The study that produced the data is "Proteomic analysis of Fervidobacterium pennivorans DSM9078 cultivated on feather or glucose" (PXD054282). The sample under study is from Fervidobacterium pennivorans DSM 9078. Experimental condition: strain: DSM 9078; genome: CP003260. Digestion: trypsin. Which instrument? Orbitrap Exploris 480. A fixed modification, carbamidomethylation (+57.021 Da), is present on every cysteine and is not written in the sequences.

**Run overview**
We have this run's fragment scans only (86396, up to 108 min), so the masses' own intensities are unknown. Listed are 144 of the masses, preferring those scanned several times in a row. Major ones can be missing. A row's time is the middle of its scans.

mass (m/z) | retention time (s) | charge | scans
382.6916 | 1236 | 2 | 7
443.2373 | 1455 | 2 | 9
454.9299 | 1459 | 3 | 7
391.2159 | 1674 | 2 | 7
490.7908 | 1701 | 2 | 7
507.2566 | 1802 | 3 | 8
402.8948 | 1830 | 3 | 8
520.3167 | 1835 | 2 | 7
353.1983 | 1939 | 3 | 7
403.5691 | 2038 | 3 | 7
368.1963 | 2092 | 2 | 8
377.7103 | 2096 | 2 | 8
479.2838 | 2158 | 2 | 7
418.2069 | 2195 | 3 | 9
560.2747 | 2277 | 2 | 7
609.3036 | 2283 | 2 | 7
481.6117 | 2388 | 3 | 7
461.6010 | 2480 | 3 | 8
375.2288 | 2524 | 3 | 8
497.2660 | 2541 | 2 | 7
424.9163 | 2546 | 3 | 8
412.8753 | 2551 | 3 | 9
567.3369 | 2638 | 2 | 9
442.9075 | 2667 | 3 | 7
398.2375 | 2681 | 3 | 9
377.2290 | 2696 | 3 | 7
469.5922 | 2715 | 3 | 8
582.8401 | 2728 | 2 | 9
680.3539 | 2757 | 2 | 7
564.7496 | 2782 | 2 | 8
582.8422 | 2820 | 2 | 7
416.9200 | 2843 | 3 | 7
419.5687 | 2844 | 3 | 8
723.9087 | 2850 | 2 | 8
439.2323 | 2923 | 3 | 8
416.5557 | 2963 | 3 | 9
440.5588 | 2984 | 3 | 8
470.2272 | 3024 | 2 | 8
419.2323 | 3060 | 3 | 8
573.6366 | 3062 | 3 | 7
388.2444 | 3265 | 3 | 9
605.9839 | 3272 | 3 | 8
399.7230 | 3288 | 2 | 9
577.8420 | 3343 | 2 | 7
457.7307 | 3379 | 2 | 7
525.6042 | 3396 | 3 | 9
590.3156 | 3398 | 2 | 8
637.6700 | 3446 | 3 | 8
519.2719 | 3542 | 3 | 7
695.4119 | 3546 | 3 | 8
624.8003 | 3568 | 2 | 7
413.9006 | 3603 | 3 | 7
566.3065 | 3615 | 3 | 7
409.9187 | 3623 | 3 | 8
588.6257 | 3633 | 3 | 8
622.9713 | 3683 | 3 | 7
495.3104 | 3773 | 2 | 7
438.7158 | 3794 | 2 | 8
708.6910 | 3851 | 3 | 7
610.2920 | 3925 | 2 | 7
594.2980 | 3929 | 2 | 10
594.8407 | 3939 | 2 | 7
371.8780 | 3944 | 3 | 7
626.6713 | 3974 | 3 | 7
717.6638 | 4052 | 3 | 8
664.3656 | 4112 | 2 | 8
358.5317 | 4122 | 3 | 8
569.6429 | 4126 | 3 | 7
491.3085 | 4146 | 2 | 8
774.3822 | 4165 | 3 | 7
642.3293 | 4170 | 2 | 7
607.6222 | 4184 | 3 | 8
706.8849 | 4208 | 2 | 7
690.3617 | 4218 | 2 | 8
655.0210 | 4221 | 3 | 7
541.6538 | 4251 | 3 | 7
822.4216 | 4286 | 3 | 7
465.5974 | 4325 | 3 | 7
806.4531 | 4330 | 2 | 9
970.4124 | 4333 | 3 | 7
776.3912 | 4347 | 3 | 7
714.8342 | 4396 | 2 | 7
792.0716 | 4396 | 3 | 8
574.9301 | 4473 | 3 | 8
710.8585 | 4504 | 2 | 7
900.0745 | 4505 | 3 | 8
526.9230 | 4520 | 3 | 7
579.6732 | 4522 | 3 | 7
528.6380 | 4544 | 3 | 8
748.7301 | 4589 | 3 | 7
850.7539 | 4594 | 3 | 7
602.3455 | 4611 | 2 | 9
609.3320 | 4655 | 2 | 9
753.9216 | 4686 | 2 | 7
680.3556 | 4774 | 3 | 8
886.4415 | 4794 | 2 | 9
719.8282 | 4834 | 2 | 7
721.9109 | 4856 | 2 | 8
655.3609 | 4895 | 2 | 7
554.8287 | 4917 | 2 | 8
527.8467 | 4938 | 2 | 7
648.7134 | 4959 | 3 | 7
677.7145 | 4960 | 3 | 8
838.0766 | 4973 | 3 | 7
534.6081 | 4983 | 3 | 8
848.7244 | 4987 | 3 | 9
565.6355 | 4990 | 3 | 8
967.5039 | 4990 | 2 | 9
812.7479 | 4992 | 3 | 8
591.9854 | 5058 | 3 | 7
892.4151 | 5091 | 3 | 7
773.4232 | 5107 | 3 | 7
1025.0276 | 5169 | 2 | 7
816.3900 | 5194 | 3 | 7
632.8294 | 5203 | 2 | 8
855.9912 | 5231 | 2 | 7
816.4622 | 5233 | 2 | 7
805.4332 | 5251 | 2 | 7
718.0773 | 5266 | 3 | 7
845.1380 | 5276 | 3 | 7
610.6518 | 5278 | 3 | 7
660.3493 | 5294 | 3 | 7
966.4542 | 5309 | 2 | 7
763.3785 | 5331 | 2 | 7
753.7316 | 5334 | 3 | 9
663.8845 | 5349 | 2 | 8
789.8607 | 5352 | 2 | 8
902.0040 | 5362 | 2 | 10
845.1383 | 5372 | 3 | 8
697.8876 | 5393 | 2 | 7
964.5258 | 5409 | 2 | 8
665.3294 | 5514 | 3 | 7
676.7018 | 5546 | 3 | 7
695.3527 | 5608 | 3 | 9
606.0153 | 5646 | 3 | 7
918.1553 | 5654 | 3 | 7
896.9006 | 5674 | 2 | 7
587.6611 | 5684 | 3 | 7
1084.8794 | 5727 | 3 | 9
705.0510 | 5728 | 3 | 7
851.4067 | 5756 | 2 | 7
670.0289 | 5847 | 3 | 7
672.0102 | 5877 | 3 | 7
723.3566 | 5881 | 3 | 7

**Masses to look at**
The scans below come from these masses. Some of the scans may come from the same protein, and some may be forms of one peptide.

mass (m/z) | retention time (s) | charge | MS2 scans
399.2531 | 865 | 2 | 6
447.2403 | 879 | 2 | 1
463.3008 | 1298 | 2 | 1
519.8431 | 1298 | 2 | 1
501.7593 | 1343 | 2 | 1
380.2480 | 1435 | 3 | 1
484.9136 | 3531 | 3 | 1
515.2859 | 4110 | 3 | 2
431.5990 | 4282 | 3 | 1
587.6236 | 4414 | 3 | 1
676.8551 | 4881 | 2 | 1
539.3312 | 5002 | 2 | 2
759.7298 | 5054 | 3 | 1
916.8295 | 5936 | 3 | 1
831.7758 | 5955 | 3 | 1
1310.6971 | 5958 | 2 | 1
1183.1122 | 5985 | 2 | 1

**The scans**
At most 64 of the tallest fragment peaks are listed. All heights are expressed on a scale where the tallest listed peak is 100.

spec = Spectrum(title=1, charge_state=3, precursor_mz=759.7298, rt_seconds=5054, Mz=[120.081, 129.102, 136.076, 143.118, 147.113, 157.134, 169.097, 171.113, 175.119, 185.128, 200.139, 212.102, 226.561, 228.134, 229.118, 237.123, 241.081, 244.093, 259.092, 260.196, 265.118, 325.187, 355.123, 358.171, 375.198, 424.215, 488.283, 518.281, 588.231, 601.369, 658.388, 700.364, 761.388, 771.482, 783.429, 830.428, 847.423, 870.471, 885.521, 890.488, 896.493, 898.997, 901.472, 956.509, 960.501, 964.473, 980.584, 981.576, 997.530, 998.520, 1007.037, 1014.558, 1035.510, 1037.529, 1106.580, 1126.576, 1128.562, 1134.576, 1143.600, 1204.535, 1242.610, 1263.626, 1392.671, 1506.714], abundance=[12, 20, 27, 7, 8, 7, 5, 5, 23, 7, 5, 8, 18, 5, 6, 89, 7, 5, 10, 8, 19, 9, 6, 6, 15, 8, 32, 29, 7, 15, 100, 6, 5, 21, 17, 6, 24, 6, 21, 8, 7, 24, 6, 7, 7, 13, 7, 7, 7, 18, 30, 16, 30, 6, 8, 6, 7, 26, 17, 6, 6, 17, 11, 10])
Proposed sequence: unknown

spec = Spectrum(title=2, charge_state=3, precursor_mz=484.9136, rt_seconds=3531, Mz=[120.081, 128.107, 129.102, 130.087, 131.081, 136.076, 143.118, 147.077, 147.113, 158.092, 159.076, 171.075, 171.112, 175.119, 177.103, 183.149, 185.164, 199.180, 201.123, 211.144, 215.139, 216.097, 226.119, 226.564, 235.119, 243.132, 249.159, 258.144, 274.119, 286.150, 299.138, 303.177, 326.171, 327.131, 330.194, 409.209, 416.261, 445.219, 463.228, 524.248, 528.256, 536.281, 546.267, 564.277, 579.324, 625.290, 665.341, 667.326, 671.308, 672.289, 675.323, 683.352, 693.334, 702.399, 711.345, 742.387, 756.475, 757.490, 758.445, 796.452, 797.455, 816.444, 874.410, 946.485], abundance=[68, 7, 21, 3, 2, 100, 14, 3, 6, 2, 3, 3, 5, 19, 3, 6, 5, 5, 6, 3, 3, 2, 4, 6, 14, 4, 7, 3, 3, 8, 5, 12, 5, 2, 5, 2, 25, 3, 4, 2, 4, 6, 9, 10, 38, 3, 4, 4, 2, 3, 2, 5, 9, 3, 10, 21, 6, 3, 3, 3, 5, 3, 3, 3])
Proposed sequence: HPLDTFYYIQR
Probability: 99%
Alternatives: none in contention
Protein: Yip1 domain-containing protein (Ferpe_0444, H9UAP1)
Annotation:
imm(F): 120.081
imm(Y): 136.076
y1-NH3: 158.092
y1: 175.119
internal PL-CO: 183.149
internal PL: 211.144
b2: 235.119
y2-NH3: 286.150
internal YY-CO: 299.138
y2: 303.177
internal PLD: 326.171
internal YY: 327.131
b3-H2O: 330.194
y3: 416.261
b4-H2O: 445.219
b4: 463.228
a5: 536.281
b5-H2O: 546.267
b5: 564.277
y4: 579.324
a6: 683.352
b6-H2O: 693.334
b6: 711.345
y5: 742.387
b7: 874.410

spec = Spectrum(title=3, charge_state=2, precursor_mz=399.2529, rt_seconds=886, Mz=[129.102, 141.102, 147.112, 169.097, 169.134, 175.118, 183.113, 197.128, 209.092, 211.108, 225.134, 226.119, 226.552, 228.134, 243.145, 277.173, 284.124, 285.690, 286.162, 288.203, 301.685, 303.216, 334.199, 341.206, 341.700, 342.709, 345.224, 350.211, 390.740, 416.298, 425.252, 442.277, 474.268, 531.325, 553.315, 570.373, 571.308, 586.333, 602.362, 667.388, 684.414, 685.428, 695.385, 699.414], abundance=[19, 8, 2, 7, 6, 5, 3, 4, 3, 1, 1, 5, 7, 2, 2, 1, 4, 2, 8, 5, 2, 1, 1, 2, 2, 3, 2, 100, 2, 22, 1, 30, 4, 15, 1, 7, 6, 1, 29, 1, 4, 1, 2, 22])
Proposed sequence: LNKPAVR
Probability: 95%
Alternatives: none in contention
Protein: GTPase (Ferpe_0985, H9UC52)
Annotation:
y1: 175.118
b2-NH3: 211.108
b2: 228.134
y5-NH3++: 277.173
y5++: 285.690
y6-NH3++: 334.199
y6++: 342.709
y3: 345.224
precursor-NH3++: 390.740
y4-NH3: 425.252
y4: 442.277
y5: 570.373
y6-NH3: 667.388
y6: 684.414
Looks chimeric with: VPADIRK (2+), giving y1 147.112, b2 197.128, y2 303.216, y3 416.298, y4 531.325, y5 602.362, y6 699.414

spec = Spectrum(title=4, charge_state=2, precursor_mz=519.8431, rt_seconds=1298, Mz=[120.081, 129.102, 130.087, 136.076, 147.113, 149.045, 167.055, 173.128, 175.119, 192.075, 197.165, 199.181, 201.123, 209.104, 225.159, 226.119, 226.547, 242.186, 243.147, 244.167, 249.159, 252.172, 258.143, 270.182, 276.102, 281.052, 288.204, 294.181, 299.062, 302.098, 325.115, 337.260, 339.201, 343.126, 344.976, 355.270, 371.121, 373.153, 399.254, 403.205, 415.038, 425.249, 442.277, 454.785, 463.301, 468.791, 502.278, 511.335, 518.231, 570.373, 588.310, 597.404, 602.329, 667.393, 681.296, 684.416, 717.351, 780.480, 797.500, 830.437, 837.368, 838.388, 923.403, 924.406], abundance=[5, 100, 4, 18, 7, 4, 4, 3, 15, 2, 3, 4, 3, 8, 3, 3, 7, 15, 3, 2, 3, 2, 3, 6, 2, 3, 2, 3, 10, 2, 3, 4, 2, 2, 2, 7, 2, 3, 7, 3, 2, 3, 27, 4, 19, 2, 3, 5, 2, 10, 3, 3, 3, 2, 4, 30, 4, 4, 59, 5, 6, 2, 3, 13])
Compared with scan 3, the neutral mass is about 241.18 Da heavier. Shared peaks include scan 3's y1, y4, y5 and y6. Shifted by that mass, divided by the ion's charge: that scan's y6++ to 463.301 (y8++ here).
Proposed sequence: LKLNKPAVR
Probability: 99%
Alternatives: none in contention
Protein: GTPase (Ferpe_0985, H9UC52)
Annotation:
y1: 175.119
b2-NH3: 225.159
b2: 242.186
internal NK: 243.147
b3-H2O: 337.260
b3: 355.270
y7++: 399.254
y4-NH3: 425.249
y4: 442.277
y8-NH3++: 454.785
y8++: 463.301
precursor-NH3++: 511.335
y5: 570.373
b5: 597.404
y6-NH3: 667.393
y6: 684.416
y7-NH3: 780.480
y7: 797.500

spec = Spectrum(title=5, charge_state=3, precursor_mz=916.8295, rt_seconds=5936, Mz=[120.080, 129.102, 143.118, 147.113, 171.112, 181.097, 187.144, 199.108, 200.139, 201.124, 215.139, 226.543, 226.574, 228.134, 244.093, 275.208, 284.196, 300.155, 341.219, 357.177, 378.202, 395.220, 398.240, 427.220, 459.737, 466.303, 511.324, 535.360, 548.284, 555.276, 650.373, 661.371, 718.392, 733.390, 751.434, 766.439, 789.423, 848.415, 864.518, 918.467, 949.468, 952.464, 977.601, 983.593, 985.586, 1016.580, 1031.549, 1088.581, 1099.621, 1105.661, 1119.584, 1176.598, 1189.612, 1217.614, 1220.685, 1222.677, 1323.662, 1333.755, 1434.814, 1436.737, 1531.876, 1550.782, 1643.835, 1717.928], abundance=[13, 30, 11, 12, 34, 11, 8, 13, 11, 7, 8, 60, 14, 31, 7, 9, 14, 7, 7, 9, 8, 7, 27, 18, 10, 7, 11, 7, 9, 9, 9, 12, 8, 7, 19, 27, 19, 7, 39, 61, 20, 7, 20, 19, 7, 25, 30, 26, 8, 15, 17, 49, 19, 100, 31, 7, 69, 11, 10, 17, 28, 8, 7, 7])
Proposed sequence: VRYELQEIGEPTLDQILTDFLKK
Probability: 99%
Alternatives: none in contention
Protein: GTPase (Ferpe_0985, H9UC52)
Annotation:
b2-NH3++: 120.080
y1-H2O: 129.102
internal IG-CO: 143.118
y1: 147.113
internal IG: 171.112
internal PT-H2O: 181.097
internal TL-CO: 187.144
internal PT: 199.108
internal TL: 215.139
internal DQ: 244.093
y2: 275.208
internal EIG: 300.155
internal LDQ: 357.177
b6++: 395.220
internal PTLD: 427.220
b7++: 459.737
y4: 535.360
b4: 548.284
internal PTLDQ: 555.276
b5: 661.371
y6: 751.434
y13++: 766.439
b6: 789.423
y7: 864.518
b7: 918.467
y8: 977.601
b8: 1031.549
b9: 1088.581
y9: 1105.661
a10: 1189.612
b10: 1217.614
y10: 1220.685
y12: 1434.814
y13: 1531.876
b14: 1643.835
y15: 1717.928

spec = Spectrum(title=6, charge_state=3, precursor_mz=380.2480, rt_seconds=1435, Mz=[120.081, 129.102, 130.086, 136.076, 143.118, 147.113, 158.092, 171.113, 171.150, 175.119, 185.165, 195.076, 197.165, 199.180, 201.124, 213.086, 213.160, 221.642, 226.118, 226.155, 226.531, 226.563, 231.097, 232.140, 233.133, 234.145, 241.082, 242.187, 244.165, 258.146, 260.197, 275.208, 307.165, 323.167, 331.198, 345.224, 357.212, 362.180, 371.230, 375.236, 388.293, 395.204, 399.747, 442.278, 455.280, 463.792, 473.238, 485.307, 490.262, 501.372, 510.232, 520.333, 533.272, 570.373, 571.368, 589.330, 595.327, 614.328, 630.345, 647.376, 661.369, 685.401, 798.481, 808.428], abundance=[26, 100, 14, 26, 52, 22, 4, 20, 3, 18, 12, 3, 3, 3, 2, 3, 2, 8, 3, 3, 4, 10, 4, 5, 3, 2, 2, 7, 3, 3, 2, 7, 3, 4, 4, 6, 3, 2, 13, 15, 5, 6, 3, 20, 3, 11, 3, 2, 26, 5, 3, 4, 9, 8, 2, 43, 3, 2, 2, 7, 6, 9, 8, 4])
Relative to scan 4, the neutral mass is about 100.05 Da heavier. The peaks in common include scan 4's y1, y4 and y5.
Proposed sequence: VLKLN(+0.98)KPAVR
Probability: 99%
Alternatives: none in contention
Protein: GTPase (Ferpe_0985, H9UC52)
Annotation:
y1-NH3: 158.092
y1: 175.119
a2: 185.165
b2: 213.160
y4++: 221.642
y3: 345.224
y7++: 399.747
y4: 442.278
y8-NH3++: 455.280
y8++: 463.792
y9++: 520.333
y5: 570.373
y6: 685.401
y7: 798.481

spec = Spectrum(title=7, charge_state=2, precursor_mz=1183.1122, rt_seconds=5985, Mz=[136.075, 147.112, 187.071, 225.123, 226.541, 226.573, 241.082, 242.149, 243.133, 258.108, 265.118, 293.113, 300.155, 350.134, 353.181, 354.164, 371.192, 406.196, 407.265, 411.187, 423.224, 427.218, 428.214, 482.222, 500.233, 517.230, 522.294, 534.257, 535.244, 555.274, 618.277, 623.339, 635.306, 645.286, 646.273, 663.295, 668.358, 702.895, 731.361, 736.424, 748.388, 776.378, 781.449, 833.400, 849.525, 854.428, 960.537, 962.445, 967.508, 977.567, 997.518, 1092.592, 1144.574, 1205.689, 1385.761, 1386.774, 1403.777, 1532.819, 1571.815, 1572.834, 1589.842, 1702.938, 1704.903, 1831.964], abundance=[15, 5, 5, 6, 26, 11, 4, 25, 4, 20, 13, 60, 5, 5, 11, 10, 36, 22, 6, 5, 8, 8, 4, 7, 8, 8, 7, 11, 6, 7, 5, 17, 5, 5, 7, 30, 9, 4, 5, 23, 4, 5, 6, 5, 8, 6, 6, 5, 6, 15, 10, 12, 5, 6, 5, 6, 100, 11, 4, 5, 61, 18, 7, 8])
Proposed sequence: YELQEIGEPTLDQILTDFLK
Probability: 99%
Alternatives: none in contention
Protein: GTPase (Ferpe_0985, H9UC52)
Annotation:
imm(Y): 136.075
y1: 147.112
internal GE: 187.071
internal EL-H2O: 225.123
internal LQ: 242.149
internal EL: 243.133
internal QE: 258.108
a2: 265.118
b2: 293.113
internal EIG: 300.155
internal ELQ-H2O: 353.181
internal ELQ: 371.192
b3: 406.196
y3: 407.265
internal PTLD: 427.218
internal QEIG: 428.214
internal ELQE: 500.233
b4-NH3: 517.230
y4: 522.294
b4: 534.257
internal PTLDQ: 555.274
y5: 623.339
a5: 635.306
b5-H2O: 645.286
b5-NH3: 646.273
b5: 663.295
internal PTLDQI: 668.358
y6: 736.424
a6: 748.388
b6: 776.378
b7: 833.400
y8-NH3: 960.537
b8: 962.445
y8: 977.567
y9: 1092.592
y12-H2O: 1385.761
y12-H2O M+1: 1386.774
y12: 1403.777
y13: 1532.819
y14-H2O: 1571.815
y14: 1589.842
y15: 1702.938
y16: 1831.964

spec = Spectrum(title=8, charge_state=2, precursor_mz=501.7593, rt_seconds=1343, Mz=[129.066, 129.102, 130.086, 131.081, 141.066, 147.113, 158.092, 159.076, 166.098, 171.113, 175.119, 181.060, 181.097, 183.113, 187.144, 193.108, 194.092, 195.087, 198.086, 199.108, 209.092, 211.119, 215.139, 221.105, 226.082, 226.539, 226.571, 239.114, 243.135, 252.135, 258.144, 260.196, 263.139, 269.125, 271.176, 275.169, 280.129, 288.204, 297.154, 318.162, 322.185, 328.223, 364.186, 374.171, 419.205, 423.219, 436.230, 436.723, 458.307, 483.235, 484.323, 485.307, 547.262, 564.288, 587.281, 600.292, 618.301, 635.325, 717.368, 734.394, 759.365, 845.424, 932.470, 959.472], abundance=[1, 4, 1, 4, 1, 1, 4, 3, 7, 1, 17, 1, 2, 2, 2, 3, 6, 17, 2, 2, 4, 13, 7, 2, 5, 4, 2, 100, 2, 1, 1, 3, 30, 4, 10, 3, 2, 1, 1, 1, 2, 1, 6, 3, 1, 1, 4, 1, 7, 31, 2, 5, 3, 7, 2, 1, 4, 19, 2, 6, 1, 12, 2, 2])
Proposed sequence: LLEDEDLR
Probability: 35%
Alternatives: other, 65%
Protein: Glycosyltransferase family 1 protein (ENT78_09700, A0A7V4NGF9), if the peptide is right
Annotation:
y1-NH3: 158.092
y1: 175.119
y2-NH3: 271.176
y2: 288.204
a3: 328.223
b5: 600.292

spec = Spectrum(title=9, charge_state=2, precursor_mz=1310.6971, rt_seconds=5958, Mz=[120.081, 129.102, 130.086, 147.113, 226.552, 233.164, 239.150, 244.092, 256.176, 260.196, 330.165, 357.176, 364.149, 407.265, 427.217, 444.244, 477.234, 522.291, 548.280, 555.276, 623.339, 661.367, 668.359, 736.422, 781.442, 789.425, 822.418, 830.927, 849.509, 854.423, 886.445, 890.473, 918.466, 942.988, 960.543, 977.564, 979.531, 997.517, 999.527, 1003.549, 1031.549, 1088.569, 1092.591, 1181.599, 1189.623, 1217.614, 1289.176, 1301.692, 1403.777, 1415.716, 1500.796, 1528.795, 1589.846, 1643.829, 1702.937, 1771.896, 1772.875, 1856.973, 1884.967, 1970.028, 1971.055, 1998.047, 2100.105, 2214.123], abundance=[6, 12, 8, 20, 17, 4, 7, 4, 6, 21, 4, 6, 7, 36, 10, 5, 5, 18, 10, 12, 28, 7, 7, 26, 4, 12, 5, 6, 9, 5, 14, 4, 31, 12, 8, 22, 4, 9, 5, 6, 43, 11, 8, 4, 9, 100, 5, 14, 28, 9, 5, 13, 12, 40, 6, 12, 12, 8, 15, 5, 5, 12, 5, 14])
Against scan 5, this peptide measures about 128.09 Da lighter. Recurring here: scan 5's b5, b6, b7, b8, b9, b10, b14 and y1. Moved by the same mass: scan 5's y4 to 407.265 (y3 here), y6 to 623.339 (y5 here), y7 to 736.422 (y6 here), y8 to 849.509 (y7 here), y9 to 977.564 (y8 here).
Proposed sequence: VRYELQEIGEPTLDQILTDFLK
Probability: 99%
Alternatives: none in contention
Protein: GTPase (Ferpe_0985, H9UC52)
Annotation:
imm(F): 120.081
y1-H2O: 129.102
y1-NH3: 130.086
y1: 147.113
b2-NH3: 239.150
internal DQ: 244.092
b2: 256.176
y2: 260.196
internal TLD: 330.165
internal LDQ: 357.176
internal TDF: 364.149
y3: 407.265
internal PTLD: 427.217
internal LTDF: 477.234
y4: 522.291
b4: 548.280
internal PTLDQ: 555.276
y5: 623.339
b5: 661.367
internal PTLDQI: 668.359
y6: 736.422
b6: 789.425
b14++: 822.418
y7: 849.509
b15++: 886.445
a7: 890.473
b7: 918.466
b16++: 942.988
y8-NH3: 960.543
y8: 977.564
b17++: 999.527
a8: 1003.549
b8: 1031.549
b9: 1088.569
y9: 1092.591
a10: 1189.623
b10: 1217.614
precursor-H2O++: 1301.692
y12: 1403.777
b12: 1415.716
a13: 1500.796
b13: 1528.795
y14: 1589.846
b14: 1643.829
y15: 1702.937
b15: 1771.896
a16: 1856.973
b16: 1884.967
b17: 1998.047
b19: 2214.123

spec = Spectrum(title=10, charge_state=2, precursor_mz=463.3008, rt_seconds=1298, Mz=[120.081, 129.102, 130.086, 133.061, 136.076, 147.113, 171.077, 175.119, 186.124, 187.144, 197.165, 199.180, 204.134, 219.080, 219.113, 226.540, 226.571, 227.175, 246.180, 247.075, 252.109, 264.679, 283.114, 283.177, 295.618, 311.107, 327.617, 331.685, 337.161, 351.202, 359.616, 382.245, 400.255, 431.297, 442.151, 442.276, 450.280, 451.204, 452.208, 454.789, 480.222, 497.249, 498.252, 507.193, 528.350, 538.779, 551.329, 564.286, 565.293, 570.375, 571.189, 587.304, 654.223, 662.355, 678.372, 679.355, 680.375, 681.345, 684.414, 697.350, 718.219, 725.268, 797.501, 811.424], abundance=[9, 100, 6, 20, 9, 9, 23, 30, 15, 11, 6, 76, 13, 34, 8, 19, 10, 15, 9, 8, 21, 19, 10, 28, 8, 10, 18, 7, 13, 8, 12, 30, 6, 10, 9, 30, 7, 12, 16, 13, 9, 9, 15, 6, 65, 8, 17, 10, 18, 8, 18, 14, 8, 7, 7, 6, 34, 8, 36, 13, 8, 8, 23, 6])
Compared with scan 4, the neutral mass is about 113.08 Da lighter. Recurring here: scan 4's y1, y4, y5, y6 and y7.
Proposed sequence: KLNKPAVR
Probability: 90%
Alternatives: none in contention
Protein: GTPase (Ferpe_0985, H9UC52)
Annotation:
y1: 175.119
y4: 442.276
precursor-NH3++: 454.789
y5: 570.375
y6: 684.414
y7: 797.501

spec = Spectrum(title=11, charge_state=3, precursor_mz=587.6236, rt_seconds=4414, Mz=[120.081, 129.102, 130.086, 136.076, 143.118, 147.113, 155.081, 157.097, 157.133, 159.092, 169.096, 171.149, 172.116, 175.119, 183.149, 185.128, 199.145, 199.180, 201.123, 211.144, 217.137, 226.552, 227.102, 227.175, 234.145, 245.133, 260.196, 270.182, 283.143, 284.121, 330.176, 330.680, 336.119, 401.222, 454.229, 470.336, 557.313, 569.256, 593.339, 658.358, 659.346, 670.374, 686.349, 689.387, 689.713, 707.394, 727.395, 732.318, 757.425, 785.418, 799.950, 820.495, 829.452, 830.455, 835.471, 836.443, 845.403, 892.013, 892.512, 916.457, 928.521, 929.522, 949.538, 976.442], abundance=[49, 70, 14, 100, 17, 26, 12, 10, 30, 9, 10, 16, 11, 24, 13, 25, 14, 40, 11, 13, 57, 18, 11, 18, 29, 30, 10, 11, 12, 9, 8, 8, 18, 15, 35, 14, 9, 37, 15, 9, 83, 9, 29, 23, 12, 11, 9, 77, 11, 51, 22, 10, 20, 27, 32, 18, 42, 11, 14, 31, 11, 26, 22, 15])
Proposed sequence: KLWEEVMIYDGYSK
Probability: 99%
Alternatives: none in contention
Protein: Yip1 domain-containing protein (Ferpe_0444, H9UAP1)
Annotation:
y1-H2O: 129.102
y1-NH3: 130.086
imm(Y): 136.076
y1: 147.113
imm(W): 159.092
y2: 234.145
internal YDG: 336.119
y4: 454.229
y5: 569.256
a5: 658.358
b5: 686.349
y6: 732.318
a6: 757.425
b6: 785.418
y7: 845.403
b7: 916.457
y8: 976.442

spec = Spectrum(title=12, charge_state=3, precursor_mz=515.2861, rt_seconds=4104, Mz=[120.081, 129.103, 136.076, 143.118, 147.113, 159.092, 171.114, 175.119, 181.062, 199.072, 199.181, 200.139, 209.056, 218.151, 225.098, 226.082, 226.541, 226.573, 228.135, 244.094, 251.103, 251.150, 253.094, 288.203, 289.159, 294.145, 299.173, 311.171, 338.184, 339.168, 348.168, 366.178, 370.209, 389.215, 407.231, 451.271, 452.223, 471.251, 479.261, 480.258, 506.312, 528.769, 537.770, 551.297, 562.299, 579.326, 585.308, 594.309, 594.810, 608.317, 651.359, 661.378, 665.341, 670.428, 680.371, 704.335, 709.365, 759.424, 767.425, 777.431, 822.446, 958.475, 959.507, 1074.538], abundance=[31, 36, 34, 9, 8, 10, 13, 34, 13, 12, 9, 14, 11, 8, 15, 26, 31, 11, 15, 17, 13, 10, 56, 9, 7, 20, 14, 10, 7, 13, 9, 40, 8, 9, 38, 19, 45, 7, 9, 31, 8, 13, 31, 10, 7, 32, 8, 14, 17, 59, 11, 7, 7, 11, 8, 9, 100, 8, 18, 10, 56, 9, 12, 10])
Proposed sequence: GLVHVFNPTQYIR
Probability: 99%
Alternatives: none in contention
Protein: Yip1 domain-containing protein (Ferpe_0444, H9UAP1)
Annotation:
imm(F): 120.081
imm(Y): 136.076
a2: 143.118
b2: 171.114
y1: 175.119
y2: 288.203
y6++: 389.215
y3: 451.271
b5: 506.312
y4-NH3: 562.299
y4: 579.326
y5: 680.371
y6-H2O: 759.424
b7: 767.425
y6: 777.431
Looks chimeric with: ENLIDHLTGVYNR (3+), giving b2 244.094, y4 551.297, y5 608.317, y6 709.365, y7 822.446, y8 959.507, y9 1074.538

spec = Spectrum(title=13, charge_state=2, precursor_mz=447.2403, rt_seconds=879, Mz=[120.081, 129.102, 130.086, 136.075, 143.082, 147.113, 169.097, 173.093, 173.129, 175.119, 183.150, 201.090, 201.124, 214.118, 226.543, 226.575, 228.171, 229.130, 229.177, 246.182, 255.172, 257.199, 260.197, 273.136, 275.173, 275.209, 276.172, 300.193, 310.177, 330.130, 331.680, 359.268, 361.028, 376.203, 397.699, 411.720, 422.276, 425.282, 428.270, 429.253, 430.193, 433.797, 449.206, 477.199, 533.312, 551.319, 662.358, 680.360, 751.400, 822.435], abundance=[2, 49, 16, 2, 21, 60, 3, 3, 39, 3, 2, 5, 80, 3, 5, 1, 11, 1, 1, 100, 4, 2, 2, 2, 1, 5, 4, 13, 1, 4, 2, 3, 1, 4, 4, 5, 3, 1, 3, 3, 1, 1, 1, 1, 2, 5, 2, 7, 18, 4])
Proposed sequence: AAAEEFKK
Probability: 99%
Alternatives: none in contention
Protein: Yip1 domain-containing protein (Ferpe_0444, H9UAP1)
Annotation:
imm(F): 120.081
y1-H2O: 129.102
y1-NH3: 130.086
b2: 143.082
y1: 147.113
b3: 214.118
y2-H2O: 257.199
y2: 275.209
internal AEE: 330.130
y5-H2O++: 331.680
y6++: 376.203
y7++: 411.720
y3: 422.276
internal AEEF: 477.199
y4-H2O: 533.312
y4: 551.319
y5-H2O: 662.358
y5: 680.360
y6: 751.400
y7: 822.435

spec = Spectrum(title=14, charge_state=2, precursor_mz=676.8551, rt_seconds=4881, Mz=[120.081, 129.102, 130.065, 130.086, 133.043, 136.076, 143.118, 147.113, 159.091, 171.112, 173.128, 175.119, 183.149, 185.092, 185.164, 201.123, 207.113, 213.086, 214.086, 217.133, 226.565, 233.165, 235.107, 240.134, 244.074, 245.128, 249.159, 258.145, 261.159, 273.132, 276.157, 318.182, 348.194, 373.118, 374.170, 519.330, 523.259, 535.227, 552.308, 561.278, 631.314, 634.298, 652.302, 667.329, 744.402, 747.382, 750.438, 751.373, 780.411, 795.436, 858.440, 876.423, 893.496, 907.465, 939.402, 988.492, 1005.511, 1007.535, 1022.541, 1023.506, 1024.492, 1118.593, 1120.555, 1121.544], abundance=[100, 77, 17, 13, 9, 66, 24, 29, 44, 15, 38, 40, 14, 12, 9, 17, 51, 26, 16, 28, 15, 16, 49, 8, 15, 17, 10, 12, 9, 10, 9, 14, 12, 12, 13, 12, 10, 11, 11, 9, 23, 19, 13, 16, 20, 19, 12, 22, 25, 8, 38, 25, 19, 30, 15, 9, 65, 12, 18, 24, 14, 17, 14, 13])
Proposed sequence: SFIFNLNVQDR
Probability: 85%
Alternatives: other, 15%
Protein: Yip1 domain-containing protein (Ferpe_0444, H9UAP1)
Annotation:
imm(F): 120.081
y1: 175.119
a2: 207.113
b2: 235.107
b3: 348.194
y5: 631.314
y6: 744.402
y7: 858.440
y8-NH3: 988.492
y8: 1005.511
y9: 1118.593

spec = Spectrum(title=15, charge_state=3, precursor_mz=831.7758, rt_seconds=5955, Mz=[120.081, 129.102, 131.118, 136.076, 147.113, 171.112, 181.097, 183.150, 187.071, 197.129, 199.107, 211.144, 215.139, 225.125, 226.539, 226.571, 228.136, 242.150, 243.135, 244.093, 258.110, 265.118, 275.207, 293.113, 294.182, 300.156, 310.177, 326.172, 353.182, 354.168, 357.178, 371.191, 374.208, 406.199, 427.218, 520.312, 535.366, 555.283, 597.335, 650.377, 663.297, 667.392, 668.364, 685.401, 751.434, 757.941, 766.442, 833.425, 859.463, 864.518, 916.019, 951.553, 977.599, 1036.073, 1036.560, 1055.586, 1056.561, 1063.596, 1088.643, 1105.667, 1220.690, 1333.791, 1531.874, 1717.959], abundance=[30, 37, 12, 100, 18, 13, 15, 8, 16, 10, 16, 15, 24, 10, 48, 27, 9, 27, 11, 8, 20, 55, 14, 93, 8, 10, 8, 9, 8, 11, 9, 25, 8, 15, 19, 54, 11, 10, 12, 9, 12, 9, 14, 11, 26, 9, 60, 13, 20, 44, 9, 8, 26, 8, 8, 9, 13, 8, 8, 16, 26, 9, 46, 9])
Against scan 7, the neutral mass is about 128.10 Da heavier. Recurring here: scan 7's b2, b3, b5 and y1. Moved by the same mass: scan 7's y3 to 535.366 (y4 here), y4 to 650.377 (y5 here), y5 to 751.434 (y6 here), y6 to 864.518 (y7 here), y8 to 1105.667 (y9 here).
Proposed sequence: YELQEIGEPTLDQILTDFLKK
Probability: 99%
Alternatives: none in contention
Protein: GTPase (Ferpe_0985, H9UC52)
Annotation:
imm(F): 120.081
y1-H2O: 129.102
imm(Y): 136.076
y1: 147.113
internal IG: 171.112
internal PT-H2O: 181.097
internal GE: 187.071
internal TL-H2O: 197.129
internal PT: 199.107
internal TL: 215.139
internal EL-H2O: 225.125
internal LQ: 242.150
internal EL: 243.135
internal DQ: 244.093
internal QE: 258.110
a2: 265.118
y2: 275.207
b2: 293.113
internal EIG: 300.156
internal ELQ-H2O: 353.182
internal LDQ: 357.178
internal ELQ: 371.191
b3: 406.199
internal PTLD: 427.218
y4: 535.366
y5: 650.377
b5: 663.297
y11++: 667.392
internal PTLDQI: 668.364
y6: 751.434
y13-NH3++: 757.941
y13++: 766.442
y15++: 859.463
y7: 864.518
y16++: 916.019
y8: 977.599
y9-NH3: 1088.643
y9: 1105.667
y10: 1220.690
y11: 1333.791
y13: 1531.874
y15: 1717.959

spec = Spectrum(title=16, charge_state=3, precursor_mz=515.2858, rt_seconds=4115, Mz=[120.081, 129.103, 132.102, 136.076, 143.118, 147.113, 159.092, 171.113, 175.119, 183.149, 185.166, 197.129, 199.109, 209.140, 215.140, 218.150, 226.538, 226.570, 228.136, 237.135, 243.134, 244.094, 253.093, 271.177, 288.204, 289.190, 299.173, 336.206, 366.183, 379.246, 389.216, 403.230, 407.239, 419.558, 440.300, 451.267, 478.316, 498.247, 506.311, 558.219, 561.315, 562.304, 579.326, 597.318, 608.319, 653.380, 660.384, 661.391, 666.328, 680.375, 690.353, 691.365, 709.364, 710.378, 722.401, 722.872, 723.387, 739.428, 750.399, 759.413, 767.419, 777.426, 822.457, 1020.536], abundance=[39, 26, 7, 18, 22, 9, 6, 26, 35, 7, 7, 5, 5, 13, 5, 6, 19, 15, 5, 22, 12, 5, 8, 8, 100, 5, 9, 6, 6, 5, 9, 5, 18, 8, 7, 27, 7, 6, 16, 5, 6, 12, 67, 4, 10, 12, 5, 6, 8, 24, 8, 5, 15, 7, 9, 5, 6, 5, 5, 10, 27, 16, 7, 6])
The same precursor as scan 12 and at about the same time. Recurring here: that scan's b7, y1, y2, y3, y4, y5, y6 and y6++.
Proposed sequence: GLVHVFNPTQYIR
Probability: 99%
Alternatives: none in contention
Protein: Yip1 domain-containing protein (Ferpe_0444, H9UAP1)
Annotation:
imm(F): 120.081
imm(Y): 136.076
a2: 143.118
b2: 171.113
y1: 175.119
internal PT: 199.109
internal VH-CO: 209.140
internal VH: 237.135
y2-NH3: 271.177
y2: 288.204
internal VHV: 336.206
a4: 379.246
y6++: 389.216
b4: 407.239
y3: 451.267
a5: 478.316
internal HVFN: 498.247
b5: 506.311
y4-H2O: 561.315
y4-NH3: 562.304
y4: 579.326
b6: 653.380
y5: 680.375
a7: 739.428
b7-NH3: 750.399
y6-H2O: 759.413
b7: 767.419
y6: 777.426
y8-H2O: 1020.536

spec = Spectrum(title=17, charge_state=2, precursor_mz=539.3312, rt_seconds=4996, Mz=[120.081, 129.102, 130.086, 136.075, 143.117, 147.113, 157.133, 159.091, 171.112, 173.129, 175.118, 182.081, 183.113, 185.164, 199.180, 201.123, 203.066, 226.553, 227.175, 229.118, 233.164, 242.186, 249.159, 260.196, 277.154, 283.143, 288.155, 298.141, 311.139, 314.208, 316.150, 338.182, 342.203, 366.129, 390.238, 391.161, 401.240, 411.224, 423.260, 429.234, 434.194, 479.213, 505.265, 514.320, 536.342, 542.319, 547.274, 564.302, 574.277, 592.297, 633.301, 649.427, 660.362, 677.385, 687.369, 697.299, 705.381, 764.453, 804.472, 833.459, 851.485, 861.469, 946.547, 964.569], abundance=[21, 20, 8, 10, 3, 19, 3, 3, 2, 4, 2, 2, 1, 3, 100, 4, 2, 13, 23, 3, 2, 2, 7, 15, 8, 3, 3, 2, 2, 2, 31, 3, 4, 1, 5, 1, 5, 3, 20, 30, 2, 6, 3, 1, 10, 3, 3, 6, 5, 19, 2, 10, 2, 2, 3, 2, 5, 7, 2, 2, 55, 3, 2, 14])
Proposed sequence: LLSDILYIK
Probability: 50%
Alternatives: LISDILYIK, 50%
I/L variants: identical fragment masses.
Protein: Yip1 domain-containing protein (Ferpe_0444, H9UAP1)
Annotation, taking the likeliest candidate:
y1-H2O: 129.102
y1-NH3: 130.086
imm(Y): 136.075
y1: 147.113
internal LS-CO: 173.129
internal LS-H2O: 183.113
a2: 199.180
internal LS: 201.123
internal SD: 203.066
b2: 227.175
internal DI: 229.118
y2-H2O: 242.186
internal LY-CO: 249.159
y2: 260.196
internal LY: 277.154
internal LSD-H2O: 298.141
b3: 314.208
internal LSD: 316.150
internal DIL: 342.203
internal ILY: 390.238
a4: 401.240
b4-H2O: 411.224
y3: 423.260
b4: 429.234
internal DILY: 505.265
a5: 514.320
y4: 536.342
b5: 542.319
y5: 649.427
y6: 764.453
y7: 851.485
y8: 964.569

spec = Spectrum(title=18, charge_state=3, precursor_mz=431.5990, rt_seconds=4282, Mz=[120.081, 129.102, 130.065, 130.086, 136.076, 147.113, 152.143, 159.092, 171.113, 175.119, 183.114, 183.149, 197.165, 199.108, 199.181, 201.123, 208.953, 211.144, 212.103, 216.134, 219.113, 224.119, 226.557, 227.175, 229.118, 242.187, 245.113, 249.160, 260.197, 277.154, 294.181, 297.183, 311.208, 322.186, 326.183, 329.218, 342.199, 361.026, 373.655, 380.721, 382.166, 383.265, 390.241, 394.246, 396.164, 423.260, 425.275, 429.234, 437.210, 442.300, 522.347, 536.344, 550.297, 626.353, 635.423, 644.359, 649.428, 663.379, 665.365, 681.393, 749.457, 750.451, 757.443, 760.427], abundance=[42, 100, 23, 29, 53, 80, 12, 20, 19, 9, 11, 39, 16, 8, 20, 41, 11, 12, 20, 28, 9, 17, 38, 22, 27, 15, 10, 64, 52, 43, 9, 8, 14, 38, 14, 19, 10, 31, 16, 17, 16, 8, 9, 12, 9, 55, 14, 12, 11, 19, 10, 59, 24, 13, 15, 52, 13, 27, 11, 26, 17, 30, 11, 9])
Proposed sequence: SKLLSDILYIK
Probability: 50%
Alternatives: SKLISDILYIK, 50%
I/L variants: identical fragment masses.
Protein: Yip1 domain-containing protein (Ferpe_0444, H9UAP1)
Annotation, taking the likeliest candidate:
y1-H2O: 129.102
y1-NH3: 130.086
imm(Y): 136.076
y1: 147.113
b2-NH3: 199.108
b2: 216.134
y2-H2O: 242.187
y2: 260.197
b3-H2O: 311.208
b3: 329.218
internal DIL: 342.199
internal ILY: 390.241
y3: 423.260
b4-NH3: 425.275
internal LLSD: 429.234
b4: 442.300
y4: 536.344
b6-H2O: 626.353
b6: 644.359
y5: 649.428
b7: 757.443

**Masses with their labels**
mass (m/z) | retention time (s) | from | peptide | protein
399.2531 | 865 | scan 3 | LNKPAVR | GTPase (H9UC52)
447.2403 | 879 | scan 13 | AAAEEFKK | Yip1 domain-containing protein (H9UAP1)
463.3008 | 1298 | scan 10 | KLNKPAVR | GTPase (H9UC52)
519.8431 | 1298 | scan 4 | LKLNKPAVR | GTPase (H9UC52)
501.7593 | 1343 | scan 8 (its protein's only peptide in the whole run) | LLEDEDLR (only a guess) | Glycosyltransferase family 1 protein (A0A7V4NGF9), if the peptide is right (rests on one peptide)
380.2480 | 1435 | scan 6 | VLKLN(+0.98)KPAVR | GTPase (H9UC52)
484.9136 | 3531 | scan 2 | HPLDTFYYIQR | Yip1 domain-containing protein (H9UAP1)
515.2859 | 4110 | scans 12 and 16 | GLVHVFNPTQYIR | Yip1 domain-containing protein (H9UAP1)
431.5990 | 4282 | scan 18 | SKLLSDILYIK (I or L uncertain) | Yip1 domain-containing protein (H9UAP1)
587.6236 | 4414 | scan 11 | KLWEEVMIYDGYSK | Yip1 domain-containing protein (H9UAP1)
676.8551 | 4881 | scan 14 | SFIFNLNVQDR | Yip1 domain-containing protein (H9UAP1)
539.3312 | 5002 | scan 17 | LLSDILYIK (I or L uncertain) | Yip1 domain-containing protein (H9UAP1)
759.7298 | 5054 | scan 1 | no label | -
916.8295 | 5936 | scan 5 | VRYELQEIGEPTLDQILTDFLKK | GTPase (H9UC52)
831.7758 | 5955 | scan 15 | YELQEIGEPTLDQILTDFLKK | GTPase (H9UC52)
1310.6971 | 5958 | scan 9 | VRYELQEIGEPTLDQILTDFLK | GTPase (H9UC52)
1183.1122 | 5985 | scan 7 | YELQEIGEPTLDQILTDFLK | GTPase (H9UC52)

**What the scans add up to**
- Scans 2, 11, 12, 13, 14, 16, 17 and 18: 7 peptides of Yip1 domain-containing protein (Ferpe_0444, H9UAP1). These scans cover residues 347-359, 378-391, 409-416, 473-483, 488-498 and 526-536 of its 679 residues.
- Scans 3, 4, 5, 6, 7, 9, 10 and 15: 8 peptides of GTPase (Ferpe_0985, H9UC52). These scans cover residues 410-442 of its 447 residues.